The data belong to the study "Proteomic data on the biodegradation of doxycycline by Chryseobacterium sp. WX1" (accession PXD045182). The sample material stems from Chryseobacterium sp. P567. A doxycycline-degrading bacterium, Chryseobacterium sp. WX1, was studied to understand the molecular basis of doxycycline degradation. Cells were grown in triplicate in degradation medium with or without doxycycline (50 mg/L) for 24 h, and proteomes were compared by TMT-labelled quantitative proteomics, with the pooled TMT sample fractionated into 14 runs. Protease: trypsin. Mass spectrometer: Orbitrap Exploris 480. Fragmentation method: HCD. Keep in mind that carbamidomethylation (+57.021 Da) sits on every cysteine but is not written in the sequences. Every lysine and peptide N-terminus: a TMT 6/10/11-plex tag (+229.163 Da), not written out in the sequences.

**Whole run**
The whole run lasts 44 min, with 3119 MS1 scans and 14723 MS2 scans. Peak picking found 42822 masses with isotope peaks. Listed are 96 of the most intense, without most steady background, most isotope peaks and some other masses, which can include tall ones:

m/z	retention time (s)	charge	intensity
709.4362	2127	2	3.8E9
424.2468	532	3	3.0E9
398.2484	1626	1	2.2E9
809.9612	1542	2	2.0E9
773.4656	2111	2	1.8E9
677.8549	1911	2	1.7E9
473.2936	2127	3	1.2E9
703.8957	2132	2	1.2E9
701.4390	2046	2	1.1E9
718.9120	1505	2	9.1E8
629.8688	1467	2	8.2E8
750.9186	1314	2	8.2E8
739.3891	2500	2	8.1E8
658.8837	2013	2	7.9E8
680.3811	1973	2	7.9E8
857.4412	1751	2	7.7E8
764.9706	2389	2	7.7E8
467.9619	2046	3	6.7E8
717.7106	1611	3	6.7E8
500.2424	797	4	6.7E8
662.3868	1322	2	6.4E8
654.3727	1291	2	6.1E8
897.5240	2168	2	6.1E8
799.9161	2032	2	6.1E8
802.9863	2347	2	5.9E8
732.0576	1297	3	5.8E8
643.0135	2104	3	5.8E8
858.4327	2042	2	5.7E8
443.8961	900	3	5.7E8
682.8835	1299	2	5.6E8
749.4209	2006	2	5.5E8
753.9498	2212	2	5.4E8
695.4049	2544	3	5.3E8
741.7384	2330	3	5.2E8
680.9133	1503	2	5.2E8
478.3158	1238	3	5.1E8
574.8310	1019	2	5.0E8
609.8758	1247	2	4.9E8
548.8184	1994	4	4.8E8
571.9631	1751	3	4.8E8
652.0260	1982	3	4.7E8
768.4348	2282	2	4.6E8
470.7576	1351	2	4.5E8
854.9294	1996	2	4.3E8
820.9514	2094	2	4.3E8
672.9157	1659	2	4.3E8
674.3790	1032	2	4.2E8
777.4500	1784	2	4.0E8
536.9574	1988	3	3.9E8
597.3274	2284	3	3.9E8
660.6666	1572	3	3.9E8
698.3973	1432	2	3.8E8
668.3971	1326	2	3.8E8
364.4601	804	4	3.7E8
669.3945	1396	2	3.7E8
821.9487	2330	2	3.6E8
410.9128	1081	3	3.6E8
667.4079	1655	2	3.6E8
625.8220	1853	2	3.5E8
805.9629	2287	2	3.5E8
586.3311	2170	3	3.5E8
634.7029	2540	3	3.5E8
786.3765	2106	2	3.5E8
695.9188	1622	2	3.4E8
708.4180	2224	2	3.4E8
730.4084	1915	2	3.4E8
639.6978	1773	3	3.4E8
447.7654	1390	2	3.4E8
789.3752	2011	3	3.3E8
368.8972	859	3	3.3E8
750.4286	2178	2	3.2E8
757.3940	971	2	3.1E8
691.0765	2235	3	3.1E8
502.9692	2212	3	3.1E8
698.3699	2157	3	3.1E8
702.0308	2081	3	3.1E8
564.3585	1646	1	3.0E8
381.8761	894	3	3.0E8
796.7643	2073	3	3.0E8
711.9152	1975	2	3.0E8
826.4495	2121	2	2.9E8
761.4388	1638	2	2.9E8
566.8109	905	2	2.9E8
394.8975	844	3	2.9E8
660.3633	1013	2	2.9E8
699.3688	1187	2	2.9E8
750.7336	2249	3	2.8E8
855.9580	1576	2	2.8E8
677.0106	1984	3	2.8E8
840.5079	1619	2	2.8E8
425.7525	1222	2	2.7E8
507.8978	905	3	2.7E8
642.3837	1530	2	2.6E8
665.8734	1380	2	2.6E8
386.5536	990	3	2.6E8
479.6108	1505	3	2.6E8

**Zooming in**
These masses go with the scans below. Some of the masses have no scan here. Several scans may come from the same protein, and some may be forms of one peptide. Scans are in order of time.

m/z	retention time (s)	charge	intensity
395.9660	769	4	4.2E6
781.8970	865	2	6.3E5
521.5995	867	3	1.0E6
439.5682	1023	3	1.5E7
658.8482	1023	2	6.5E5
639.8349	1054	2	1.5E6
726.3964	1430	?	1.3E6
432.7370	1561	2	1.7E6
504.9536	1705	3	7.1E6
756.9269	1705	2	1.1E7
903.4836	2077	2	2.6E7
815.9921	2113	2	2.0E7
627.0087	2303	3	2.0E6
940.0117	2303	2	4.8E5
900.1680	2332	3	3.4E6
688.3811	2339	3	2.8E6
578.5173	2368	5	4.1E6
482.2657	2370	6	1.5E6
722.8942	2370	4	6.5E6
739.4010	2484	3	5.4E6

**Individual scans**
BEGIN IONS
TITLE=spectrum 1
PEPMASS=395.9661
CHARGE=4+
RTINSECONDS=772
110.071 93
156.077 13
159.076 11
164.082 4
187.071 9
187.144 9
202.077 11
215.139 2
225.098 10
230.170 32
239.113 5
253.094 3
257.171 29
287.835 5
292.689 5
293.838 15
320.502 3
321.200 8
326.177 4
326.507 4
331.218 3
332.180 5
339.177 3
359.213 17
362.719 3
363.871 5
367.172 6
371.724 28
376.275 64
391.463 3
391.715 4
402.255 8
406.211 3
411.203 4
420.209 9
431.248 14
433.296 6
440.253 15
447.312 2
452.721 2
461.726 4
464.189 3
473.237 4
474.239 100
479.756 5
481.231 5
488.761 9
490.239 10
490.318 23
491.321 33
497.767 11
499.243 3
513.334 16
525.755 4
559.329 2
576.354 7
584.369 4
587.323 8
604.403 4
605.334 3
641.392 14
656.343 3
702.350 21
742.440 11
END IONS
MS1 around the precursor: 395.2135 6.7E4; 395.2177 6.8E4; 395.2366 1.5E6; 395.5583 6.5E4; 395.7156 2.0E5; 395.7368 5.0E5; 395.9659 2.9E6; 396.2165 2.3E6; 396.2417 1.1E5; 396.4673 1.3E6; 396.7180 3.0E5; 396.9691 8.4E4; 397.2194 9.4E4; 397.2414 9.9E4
Explained peaks: imm(H) at 110.071, int TG at 159.076, int N[+0.9840]H-CO at 225.098, cleaved tag at 230.170, int HT at 239.113, int N[+0.9840]H at 253.094, y2++ at 257.171, y3++ at 292.689, y6+++ at 293.838, y4++ at 321.200, a1 at 331.218, y7+++ at 332.180, b1 at 359.213, y5-H2O++ at 362.719, int HTGA at 367.172, y5++ at 371.724, y1 at 376.275, parent-H2O++++ at 391.463, parent-H2O++++ isotope at 391.715, b5-H2O++ at 411.203, b5++ at 420.209, y6-H2O++ at 431.248, y6++ at 440.253, b6-H2O++ at 461.726, b2 at 474.239, y7-H2O++ at 488.761, b7-H2O++ at 490.239, y7++ at 497.767, b7++ at 499.243, y2 at 513.334, b8-H2O++ at 525.755, a3 at 559.329, y3 at 584.369, b3 at 587.323, y4 at 641.392, b4 at 702.350, y5 at 742.440
Top hit: EDLN[+0.9840]HTGAHK
Est. probability: 99%
Protein: Tryptophan synthase beta chain (trpB, A0A0N0ZX50, Chryseobacterium indologenes)

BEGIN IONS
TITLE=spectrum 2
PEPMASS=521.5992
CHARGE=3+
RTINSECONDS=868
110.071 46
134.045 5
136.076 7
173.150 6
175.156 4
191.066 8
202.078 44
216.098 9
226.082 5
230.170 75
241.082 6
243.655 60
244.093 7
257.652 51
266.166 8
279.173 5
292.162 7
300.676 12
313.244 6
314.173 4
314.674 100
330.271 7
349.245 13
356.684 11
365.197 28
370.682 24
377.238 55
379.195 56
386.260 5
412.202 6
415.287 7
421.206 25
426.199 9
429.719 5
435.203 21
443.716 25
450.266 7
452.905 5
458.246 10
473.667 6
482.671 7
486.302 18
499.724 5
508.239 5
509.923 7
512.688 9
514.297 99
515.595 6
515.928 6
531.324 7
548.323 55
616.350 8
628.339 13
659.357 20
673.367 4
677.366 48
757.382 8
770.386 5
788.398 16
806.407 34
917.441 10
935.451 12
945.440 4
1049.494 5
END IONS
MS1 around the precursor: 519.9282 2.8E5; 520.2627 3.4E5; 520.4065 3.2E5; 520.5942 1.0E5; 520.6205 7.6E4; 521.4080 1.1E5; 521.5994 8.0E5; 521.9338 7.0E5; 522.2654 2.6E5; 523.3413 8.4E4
Explained peaks: imm(H) at 110.071, y1 at 134.045, y2 at 191.066, int NE-CO at 216.098, int NE-H2O at 226.082, cleaved tag at 230.170, int NE at 244.093, b2++ at 257.652, b3++ at 314.674, a1 at 349.245, b4-NH3++ at 370.682, b1 at 377.238, b4++ at 379.195, int KG at 415.287, b5-NH3++ at 435.203, b5++ at 443.716, a2 at 486.302, b6-NH3++ at 499.724, b6++ at 508.239, b2 at 514.297, parent-H2O+++ at 515.595, parent-NH3+++ at 515.928, y3 at 548.323, int EEK at 616.350, b3 at 628.339, y4-H2O at 659.357, int EEKG at 673.367, y4 at 677.366, b4 at 757.382, y5-H2O at 788.398, y5 at 806.407, y6-H2O at 917.441, y6 at 935.451, y7 at 1049.494
Top hit: FHNEEEKGD
Est. probability: 99%
Protein: Phosphoglycerate kinase (pgk, A0AAD0YX95, Chryseobacterium indologenes)

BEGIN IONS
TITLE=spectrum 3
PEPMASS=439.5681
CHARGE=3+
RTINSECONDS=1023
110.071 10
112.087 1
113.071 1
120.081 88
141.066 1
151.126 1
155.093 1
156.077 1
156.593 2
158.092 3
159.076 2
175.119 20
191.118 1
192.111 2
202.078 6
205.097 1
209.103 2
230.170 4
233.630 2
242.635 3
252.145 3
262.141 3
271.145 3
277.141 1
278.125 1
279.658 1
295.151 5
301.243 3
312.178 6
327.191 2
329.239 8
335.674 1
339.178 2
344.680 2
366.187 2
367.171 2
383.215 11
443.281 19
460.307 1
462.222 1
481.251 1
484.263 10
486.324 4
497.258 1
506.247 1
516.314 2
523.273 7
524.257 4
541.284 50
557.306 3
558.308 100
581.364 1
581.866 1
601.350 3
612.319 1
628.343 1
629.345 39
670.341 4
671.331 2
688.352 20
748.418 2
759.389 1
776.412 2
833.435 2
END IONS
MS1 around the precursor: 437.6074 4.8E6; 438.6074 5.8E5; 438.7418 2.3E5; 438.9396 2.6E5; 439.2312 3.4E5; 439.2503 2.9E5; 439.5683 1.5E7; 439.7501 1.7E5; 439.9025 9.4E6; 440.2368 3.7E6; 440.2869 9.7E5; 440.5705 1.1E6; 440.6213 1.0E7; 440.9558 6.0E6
Explained peaks: imm(H) at 110.071, imm(R-NH3) at 112.087, imm(F) at 120.081, int GT-H2O at 141.066, y2++ at 156.593, y1-NH3 at 158.092, int GT at 159.076, y1 at 175.119, y3++ at 192.111, int FG at 205.097, int AH at 209.103, cleaved tag at 230.170, y4-H2O++ at 233.630, y4++ at 242.635, y5-H2O++ at 262.141, y5++ at 271.145, y2-NH3 at 295.151, a1 at 301.243, y2 at 312.178, b1 at 329.239, y6-H2O++ at 335.674, y6++ at 344.680, y3-NH3 at 366.187, int GTAH at 367.171, y3 at 383.215, b2 at 443.281, y4 at 484.263, y5-H2O at 523.273, y5-NH3 at 524.257, y5 at 541.284, b3 at 558.308, a4 at 601.350, b4-NH3 at 612.319, b4 at 629.345, y6-H2O at 670.341, y6-NH3 at 671.331, y6 at 688.352, a5 at 748.418, y7 at 759.389, b5 at 776.412, b6 at 833.435
Top hit: VNDAFGTAHR
Est. probability: 99%
Protein: Phosphoglycerate kinase (pgk, A0AAD0YX95, Chryseobacterium indologenes)

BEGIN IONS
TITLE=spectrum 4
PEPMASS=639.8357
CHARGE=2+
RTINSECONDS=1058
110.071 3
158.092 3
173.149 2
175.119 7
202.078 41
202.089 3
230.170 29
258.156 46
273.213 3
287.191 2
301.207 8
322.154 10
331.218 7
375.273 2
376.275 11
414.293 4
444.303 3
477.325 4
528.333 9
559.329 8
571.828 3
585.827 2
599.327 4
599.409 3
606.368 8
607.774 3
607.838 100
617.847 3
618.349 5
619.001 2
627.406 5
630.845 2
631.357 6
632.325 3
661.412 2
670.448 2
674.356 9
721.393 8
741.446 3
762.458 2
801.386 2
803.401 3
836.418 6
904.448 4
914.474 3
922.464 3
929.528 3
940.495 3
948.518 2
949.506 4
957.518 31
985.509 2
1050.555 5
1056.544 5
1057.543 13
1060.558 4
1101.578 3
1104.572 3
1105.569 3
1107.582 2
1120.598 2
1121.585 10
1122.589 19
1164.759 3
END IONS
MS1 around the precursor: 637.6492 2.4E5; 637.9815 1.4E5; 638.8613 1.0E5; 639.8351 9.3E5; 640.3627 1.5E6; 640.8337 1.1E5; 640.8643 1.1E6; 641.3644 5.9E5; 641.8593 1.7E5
Explained peaks: y1-NH3 at 158.092, y1 at 175.119, cleaved tag at 230.170, y2-CH4SO at 258.156, a1 at 273.213, b1 at 301.207, y2 at 322.154, b2 at 414.293, b3 at 528.333, a4 at 599.409, parent-CH4SO++ at 607.838, b4 at 627.406, b5 at 741.446, y7-CH4SO at 801.386, y8-CH4SO at 914.474, a7 at 929.528, b7-NH3 at 940.495, b7 at 957.518
Top hit: ALNVNTDM[+15.9949]R
Est. probability: 99%
Protein: Octanoyltransferase (lipB, A0A411DLQ5, Chryseobacterium indologenes)

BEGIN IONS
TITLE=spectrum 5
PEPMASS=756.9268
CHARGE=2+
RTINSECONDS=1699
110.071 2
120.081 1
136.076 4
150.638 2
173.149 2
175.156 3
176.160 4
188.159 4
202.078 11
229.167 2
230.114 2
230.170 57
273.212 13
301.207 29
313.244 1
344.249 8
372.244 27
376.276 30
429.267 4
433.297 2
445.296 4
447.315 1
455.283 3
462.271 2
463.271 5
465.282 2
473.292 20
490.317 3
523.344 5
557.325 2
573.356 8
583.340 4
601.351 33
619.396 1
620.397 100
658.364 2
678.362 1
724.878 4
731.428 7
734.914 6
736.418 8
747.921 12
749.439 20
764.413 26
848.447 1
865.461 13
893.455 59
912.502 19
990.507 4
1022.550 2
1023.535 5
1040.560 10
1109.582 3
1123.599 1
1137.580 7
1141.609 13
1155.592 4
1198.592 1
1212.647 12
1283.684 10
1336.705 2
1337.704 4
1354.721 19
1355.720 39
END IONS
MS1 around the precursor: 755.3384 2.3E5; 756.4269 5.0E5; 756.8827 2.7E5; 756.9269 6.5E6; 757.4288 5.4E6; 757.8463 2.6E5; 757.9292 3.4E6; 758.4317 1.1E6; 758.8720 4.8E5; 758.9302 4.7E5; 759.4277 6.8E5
Explained peaks: imm(F) at 120.081, imm(Y) at 136.076, int TQ at 230.114, cleaved tag at 230.170, a1 at 273.212, b1 at 301.207, a2 at 344.249, b2 at 372.244, y1 at 376.276, a3 at 445.296, b3-H2O at 455.283, b3 at 473.292, y2 at 523.344, a4 at 573.356, b4-H2O at 583.340, b4 at 601.351, y3 at 620.397, y4-H2O at 731.428, a5 at 736.418, parent-H2O++ at 747.921, y4 at 749.439, b5 at 764.413, a6 at 865.461, b6 at 893.455, y5 at 912.502, b7 at 990.507, y6-H2O at 1022.550, y6-NH3 at 1023.535, y6 at 1040.560, a8 at 1109.582, y7-H2O at 1123.599, b8 at 1137.580, y7 at 1141.609, y8 at 1212.647
Top hit: AATQYEPFK
Est. probability: 99%
Protein: ABC transporter permease (EU348_02925, A0A411DIF8, Chryseobacterium indologenes)

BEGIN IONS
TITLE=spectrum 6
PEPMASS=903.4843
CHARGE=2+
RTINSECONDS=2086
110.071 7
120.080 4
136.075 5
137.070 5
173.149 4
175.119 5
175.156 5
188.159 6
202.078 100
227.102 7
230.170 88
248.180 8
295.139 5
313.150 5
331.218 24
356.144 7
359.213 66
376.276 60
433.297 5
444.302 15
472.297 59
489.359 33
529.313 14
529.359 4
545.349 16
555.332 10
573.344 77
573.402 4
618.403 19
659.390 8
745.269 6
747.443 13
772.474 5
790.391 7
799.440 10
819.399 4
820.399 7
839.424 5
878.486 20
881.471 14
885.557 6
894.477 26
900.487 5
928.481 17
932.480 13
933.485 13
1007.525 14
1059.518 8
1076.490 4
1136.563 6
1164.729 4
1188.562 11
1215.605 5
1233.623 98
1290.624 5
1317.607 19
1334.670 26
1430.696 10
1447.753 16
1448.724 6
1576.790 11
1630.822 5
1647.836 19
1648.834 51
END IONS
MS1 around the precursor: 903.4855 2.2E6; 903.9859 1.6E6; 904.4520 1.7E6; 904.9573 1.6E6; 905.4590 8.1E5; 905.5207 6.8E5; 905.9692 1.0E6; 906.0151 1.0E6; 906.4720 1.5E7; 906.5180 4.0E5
Explained peaks: int PE at 227.102, cleaved tag at 230.170, a1 at 331.218, int PEE at 356.144, b1 at 359.213, y1 at 376.276, a2 at 444.302, b2 at 472.297, y2 at 489.359, a3 at 545.349, b3-H2O at 555.332, b3 at 573.344, y3 at 618.403, int PEEMEE at 745.269, y4 at 747.443, b5 at 799.440, y5 at 878.486, parent-H2O++ at 894.477, a6 at 900.487, b6 at 928.481, y6 at 1007.525, b7 at 1059.518, y7 at 1136.563, b8 at 1188.562, y8-H2O at 1215.605, y8 at 1233.623, b9 at 1317.607, y9 at 1334.670, b10 at 1430.696, y10 at 1447.753
Top hit: ELTPEEMEELK
Est. probability: 99%
Protein: Octanoyltransferase (lipB, A0A411DLQ5, Chryseobacterium indologenes)

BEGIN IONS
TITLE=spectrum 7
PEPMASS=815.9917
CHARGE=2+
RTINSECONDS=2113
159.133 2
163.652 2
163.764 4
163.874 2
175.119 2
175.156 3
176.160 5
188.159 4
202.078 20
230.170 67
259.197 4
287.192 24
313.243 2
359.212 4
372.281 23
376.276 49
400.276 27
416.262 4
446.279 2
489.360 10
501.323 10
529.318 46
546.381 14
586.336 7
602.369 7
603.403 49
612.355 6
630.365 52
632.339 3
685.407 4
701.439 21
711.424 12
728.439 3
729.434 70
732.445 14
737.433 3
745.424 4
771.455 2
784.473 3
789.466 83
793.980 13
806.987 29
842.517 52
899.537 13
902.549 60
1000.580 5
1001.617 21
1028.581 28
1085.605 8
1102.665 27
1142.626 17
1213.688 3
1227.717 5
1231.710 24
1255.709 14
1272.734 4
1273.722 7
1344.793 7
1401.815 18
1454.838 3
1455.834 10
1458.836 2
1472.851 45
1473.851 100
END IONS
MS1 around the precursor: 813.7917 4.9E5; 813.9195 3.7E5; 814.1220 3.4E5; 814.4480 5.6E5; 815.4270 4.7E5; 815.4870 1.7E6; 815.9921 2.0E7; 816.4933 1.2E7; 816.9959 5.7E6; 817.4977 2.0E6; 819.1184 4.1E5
Explained peaks: cleaved tag at 230.170, a1 at 259.197, b1 at 287.192, a2 at 372.281, y1 at 376.276, b2 at 400.276, y2 at 489.360, b3 at 529.318, y3 at 546.381, a4 at 602.369, y4 at 603.403, b4-H2O at 612.355, b4 at 630.365, a5 at 701.439, b5-H2O at 711.424, b5 at 729.434, y5 at 732.445, y6-H2O at 771.455, y6 at 789.466, parent-H2O++ at 806.987, b6 at 842.517, b7 at 899.537, y7 at 902.549, y8 at 1001.617, b8 at 1028.581, b9 at 1085.605, y9 at 1102.665, b10 at 1142.626, y10-H2O at 1213.688, a11 at 1227.717, y10 at 1231.710, b11 at 1255.709, y11 at 1344.793
Top hit: GIETVIGEGGLK
Est. probability: 99%
Protein: ABC transporter ATP-binding protein (EG352_22165, A0AAD1DWW0, Chryseobacterium indologenes)

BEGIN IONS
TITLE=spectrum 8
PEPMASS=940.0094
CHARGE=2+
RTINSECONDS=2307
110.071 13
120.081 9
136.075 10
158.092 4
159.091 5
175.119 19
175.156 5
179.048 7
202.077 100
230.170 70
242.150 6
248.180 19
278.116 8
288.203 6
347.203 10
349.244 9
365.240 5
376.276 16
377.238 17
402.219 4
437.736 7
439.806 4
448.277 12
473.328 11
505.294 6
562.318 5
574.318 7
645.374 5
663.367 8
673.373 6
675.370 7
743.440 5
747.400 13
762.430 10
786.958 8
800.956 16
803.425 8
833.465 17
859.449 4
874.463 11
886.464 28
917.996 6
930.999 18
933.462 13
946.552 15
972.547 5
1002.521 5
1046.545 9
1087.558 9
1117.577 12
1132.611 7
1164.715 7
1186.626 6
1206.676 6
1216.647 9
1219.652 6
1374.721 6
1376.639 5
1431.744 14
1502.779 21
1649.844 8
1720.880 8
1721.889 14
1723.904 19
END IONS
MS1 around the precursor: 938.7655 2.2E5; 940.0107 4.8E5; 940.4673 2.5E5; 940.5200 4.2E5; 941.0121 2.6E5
Explained peaks: imm(F) at 120.081, y1-NH3 at 158.092, y1 at 175.119, cleaved tag at 230.170, int ALG at 242.150, y3 at 347.203, a1 at 349.244, b1 at 377.238, b2 at 448.277, b3 at 505.294, b4 at 562.318, b5 at 663.367, y7 at 747.400, b6 at 762.430, b7 at 833.465, parent-H2O++ at 930.999, y9 at 933.462, b8 at 946.552, y10 at 1046.545, y11 at 1117.577, b10 at 1132.611, y12 at 1216.647, b11 at 1219.652, y14 at 1374.721, y15 at 1431.744, y16 at 1502.779
Top hit: FAGGTVALGESIAEATR
Est. probability: 99%
Protein: Phosphoglycerate kinase (pgk, A0AAD0YX95, Chryseobacterium indologenes)

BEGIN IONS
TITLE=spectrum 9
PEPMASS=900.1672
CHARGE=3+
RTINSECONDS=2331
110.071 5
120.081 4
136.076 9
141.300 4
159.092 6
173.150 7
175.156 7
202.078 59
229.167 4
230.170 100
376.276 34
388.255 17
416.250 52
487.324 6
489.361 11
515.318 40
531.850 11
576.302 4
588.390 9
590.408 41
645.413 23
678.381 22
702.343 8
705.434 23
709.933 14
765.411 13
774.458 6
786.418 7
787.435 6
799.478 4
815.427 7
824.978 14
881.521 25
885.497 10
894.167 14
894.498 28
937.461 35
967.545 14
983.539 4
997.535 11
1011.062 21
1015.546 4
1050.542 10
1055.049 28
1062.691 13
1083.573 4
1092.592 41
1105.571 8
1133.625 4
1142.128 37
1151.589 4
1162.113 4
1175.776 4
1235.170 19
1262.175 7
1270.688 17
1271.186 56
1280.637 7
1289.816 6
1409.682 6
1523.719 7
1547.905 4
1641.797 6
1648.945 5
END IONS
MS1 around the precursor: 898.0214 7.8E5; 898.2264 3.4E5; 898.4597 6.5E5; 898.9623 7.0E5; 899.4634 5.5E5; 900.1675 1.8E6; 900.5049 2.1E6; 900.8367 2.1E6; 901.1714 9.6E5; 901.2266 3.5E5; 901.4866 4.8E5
Explained peaks: imm(Y) at 136.076, imm(W) at 159.092, cleaved tag at 230.170, y1 at 376.276, a1 at 388.255, b1 at 416.250, a2 at 487.324, y2 at 489.361, b2 at 515.318, y5++ at 531.850, y6++ at 588.390, y3 at 590.408, y7++ at 645.413, b3 at 678.381, y4 at 705.434, y8++ at 709.933, b4 at 765.411, y9++ at 774.458, y10++ at 824.978, y11++ at 881.521, parent-H2O+++ at 894.167, parent-NH3+++ at 894.498, b6 at 937.461, y13++ at 967.545, b13++ at 997.535, y14++ at 1011.062, b7 at 1050.542, b14++ at 1055.049, y5 at 1062.691, y15++ at 1092.592, b15++ at 1105.571, y16++ at 1142.128, b8 at 1151.589, b16++ at 1162.113, y6 at 1175.776, b9 at 1280.637, y7 at 1289.816, b10 at 1409.682, b11 at 1523.719, y9 at 1547.905, y10 at 1648.945
Top hit: WVYSGDITEENIKDTLK
Est. probability: 99%
Protein: CTP synthase (pyrG, A0A1Z3W4R2, Chryseobacterium indologenes)

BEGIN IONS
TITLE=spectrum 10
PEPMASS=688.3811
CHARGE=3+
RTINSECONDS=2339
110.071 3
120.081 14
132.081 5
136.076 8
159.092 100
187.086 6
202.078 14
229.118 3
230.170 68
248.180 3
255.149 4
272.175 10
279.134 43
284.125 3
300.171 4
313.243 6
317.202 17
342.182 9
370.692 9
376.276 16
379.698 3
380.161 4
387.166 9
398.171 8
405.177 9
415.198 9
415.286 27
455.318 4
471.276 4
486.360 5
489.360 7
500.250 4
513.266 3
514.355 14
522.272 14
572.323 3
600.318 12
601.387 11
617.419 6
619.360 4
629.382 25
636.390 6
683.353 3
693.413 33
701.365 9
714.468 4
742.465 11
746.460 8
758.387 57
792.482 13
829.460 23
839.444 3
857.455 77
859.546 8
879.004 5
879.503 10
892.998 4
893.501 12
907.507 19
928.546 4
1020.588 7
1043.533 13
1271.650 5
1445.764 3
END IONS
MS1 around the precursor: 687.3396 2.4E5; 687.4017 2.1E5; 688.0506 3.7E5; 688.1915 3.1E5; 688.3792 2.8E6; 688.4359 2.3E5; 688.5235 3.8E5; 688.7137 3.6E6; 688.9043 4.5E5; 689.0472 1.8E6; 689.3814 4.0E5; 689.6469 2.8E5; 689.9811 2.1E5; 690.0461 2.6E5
Explained peaks: imm(Y) at 136.076, imm(W) at 159.092, int LD at 229.118, cleaved tag at 230.170, int WL-CO at 272.175, y2 at 279.134, int PGE at 284.125, int WL at 300.171, b1 at 317.202, int WLD at 415.198, int GK at 415.286, int KP at 455.318, b3 at 471.276, int VGK at 514.355, a4 at 572.323, b4 at 600.318, y3-NH3 at 619.360, int DVGK at 629.382, y3 at 636.390, b5-H2O at 683.353, y4 at 693.413, b5 at 701.365, b6 at 758.387, y5 at 792.482, a7 at 829.460, b7-H2O at 839.444, b7 at 857.455, b13++ at 892.998, y6 at 907.507, y7 at 1020.588, b8 at 1043.533, b10 at 1271.650
Top hit: SPGETGVWLDVGKPY
Est. probability: 99%
Protein: Octanoyltransferase (lipB, A0A411DLQ5, Chryseobacterium indologenes)

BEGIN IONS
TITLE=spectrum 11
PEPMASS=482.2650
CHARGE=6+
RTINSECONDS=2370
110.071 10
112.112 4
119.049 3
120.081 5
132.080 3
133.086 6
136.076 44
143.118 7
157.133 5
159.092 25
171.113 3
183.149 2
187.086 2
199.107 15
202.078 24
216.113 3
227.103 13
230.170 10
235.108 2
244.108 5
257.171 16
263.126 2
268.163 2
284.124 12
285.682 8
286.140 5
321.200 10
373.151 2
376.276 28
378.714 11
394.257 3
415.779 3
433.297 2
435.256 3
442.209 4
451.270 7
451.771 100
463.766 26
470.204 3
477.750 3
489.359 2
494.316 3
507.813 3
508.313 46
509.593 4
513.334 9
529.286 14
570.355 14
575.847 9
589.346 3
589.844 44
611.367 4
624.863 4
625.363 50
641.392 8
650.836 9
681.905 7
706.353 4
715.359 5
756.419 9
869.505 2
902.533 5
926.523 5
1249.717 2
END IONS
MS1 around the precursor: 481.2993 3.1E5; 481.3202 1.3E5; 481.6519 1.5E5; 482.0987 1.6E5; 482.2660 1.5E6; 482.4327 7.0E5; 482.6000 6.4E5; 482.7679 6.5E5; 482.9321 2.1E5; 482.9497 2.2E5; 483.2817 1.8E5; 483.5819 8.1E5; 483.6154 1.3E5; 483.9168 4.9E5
Explained peaks: imm(H) at 110.071, imm(Y) at 136.076, int GL-CO at 143.118, imm(W) at 159.092, int GL at 171.113, int PE-CO at 199.107, int GW-CO at 216.113, int PE at 227.103, cleaved tag at 230.170, int YA at 235.108, int GW at 244.108, y2++ at 257.171, int PEG at 284.124, y3++ at 285.682, int GLD at 286.140, y4++ at 321.200, int EGW at 373.151, y1 at 376.276, y5++ at 378.714, b3++ at 394.257, y6++ at 435.256, b4++ at 451.771, y7++ at 463.766, int PEGW at 470.204, b5++ at 508.313, y12+++ at 509.593, y2 at 513.334, y8++ at 529.286, y3 at 570.355, b6++ at 589.844, b7++ at 625.363, y4 at 641.392, y10++ at 650.836, b8++ at 681.905, y11-H2O++ at 706.353, y11++ at 715.359, y5 at 756.419, y6 at 869.505, b4 at 902.533, y7 at 926.523, b7 at 1249.717
Top hit: KEADIYAIPEGWMGLDAGHK
Est. probability: 99%
Protein: Phosphoglycerate kinase (pgk, A0AAD0YX95, Chryseobacterium indologenes)

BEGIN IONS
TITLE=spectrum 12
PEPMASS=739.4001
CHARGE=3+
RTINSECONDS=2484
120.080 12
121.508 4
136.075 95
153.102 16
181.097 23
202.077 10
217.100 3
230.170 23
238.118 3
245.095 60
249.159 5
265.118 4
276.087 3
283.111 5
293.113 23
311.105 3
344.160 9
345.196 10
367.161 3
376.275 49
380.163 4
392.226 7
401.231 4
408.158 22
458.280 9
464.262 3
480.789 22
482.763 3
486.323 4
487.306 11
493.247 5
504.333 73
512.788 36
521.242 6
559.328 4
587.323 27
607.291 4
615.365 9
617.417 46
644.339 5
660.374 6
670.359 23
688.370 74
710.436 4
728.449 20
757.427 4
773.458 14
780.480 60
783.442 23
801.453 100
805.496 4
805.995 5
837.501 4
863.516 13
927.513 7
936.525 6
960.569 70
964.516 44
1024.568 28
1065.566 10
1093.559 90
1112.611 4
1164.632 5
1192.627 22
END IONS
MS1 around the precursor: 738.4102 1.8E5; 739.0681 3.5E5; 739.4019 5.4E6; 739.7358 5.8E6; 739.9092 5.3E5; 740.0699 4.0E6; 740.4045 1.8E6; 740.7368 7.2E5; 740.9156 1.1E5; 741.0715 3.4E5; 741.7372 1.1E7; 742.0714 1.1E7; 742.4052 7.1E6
Explained peaks: imm(Y) at 136.075, int PM[+15.9949]-CO at 217.100, cleaved tag at 230.170, int PM[+15.9949] at 245.095, int YE-CO at 265.118, int M[+15.9949]Y-CO at 283.111, int YE at 293.113, int M[+15.9949]Y at 311.105, b1 at 345.196, y1 at 376.275, int PM[+15.9949]Y at 408.158, b2 at 458.280, y5++ at 464.262, y6-CH4SO++ at 480.789, y2-H2O at 486.323, y2-NH3 at 487.306, y2 at 504.333, y6++ at 512.788, int PM[+15.9949]YL at 521.242, a3 at 559.328, b3 at 587.323, y3 at 617.417, a4 at 660.374, b4-H2O at 670.359, b4 at 688.370, a5 at 773.458, y4 at 780.480, b5-H2O at 783.442, b5 at 801.453, y5-CH4SO at 863.516, y5 at 927.513, a6 at 936.525, y6-CH4SO at 960.569, b6 at 964.516, y6 at 1024.568, a7 at 1065.566, b7 at 1093.559, a8 at 1164.632, b8 at 1192.627
Top hit: DLETIYEVPM[+15.9949]YLQK
Est. probability: 99%
Protein: CTP synthase (pyrG, A0A1Z3W4R2, Chryseobacterium indologenes)

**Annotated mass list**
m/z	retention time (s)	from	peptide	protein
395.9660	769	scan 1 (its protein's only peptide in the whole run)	EDLN[+0.9840]HTGAHK	trpB (rests on one peptide)
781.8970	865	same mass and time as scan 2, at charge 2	FHNEEEKGD	pgk
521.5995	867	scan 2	FHNEEEKGD	pgk
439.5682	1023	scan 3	VNDAFGTAHR	pgk
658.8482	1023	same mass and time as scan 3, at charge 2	VNDAFGTAHR	pgk
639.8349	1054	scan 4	ALNVNTDM[+15.9949]R	lipB
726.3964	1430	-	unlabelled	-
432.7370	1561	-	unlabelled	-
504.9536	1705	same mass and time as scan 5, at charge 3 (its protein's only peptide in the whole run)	AATQYEPFK	ABC transporter permease (A0A411DIF8) (rests on one peptide)
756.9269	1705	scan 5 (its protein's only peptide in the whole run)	AATQYEPFK	ABC transporter permease (A0A411DIF8) (rests on one peptide)
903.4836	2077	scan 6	ELTPEEMEELK	lipB
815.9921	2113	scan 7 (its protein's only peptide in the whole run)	GIETVIGEGGLK	ABC transporter ATP-binding protein (A0AAD1DWW0) (rests on one peptide)
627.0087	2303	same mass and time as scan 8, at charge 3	FAGGTVALGESIAEATR	pgk
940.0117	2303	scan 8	FAGGTVALGESIAEATR	pgk
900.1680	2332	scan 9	WVYSGDITEENIKDTLK	pyrG
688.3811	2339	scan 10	SPGETGVWLDVGKPY	lipB
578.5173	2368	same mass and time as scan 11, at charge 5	KEADIYAIPEGWMGLDAGHK	pgk
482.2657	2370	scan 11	KEADIYAIPEGWMGLDAGHK	pgk
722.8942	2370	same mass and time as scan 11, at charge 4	KEADIYAIPEGWMGLDAGHK	pgk
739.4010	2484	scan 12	DLETIYEVPM[+15.9949]YLQK	pyrG

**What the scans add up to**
- Scans 2, 3, 8 and 11: 4 peptides of Phosphoglycerate kinase (pgk, A0AAD0YX95, Chryseobacterium indologenes). These scans cover residues 118-126, 141-150, 280-299 and 328-344 of its 396 residues.
- Scans 4, 6 and 10: 3 peptides of Octanoyltransferase (lipB, A0A411DLQ5, Chryseobacterium indologenes). These scans cover residues 146-160, 181-189 and 214-224 of its 242 residues.
- Scans 9 and 12: 2 peptides of CTP synthase (pyrG, A0A1Z3W4R2, Chryseobacterium indologenes). These scans cover residues 244-257 and 332-348 of its 535 residues.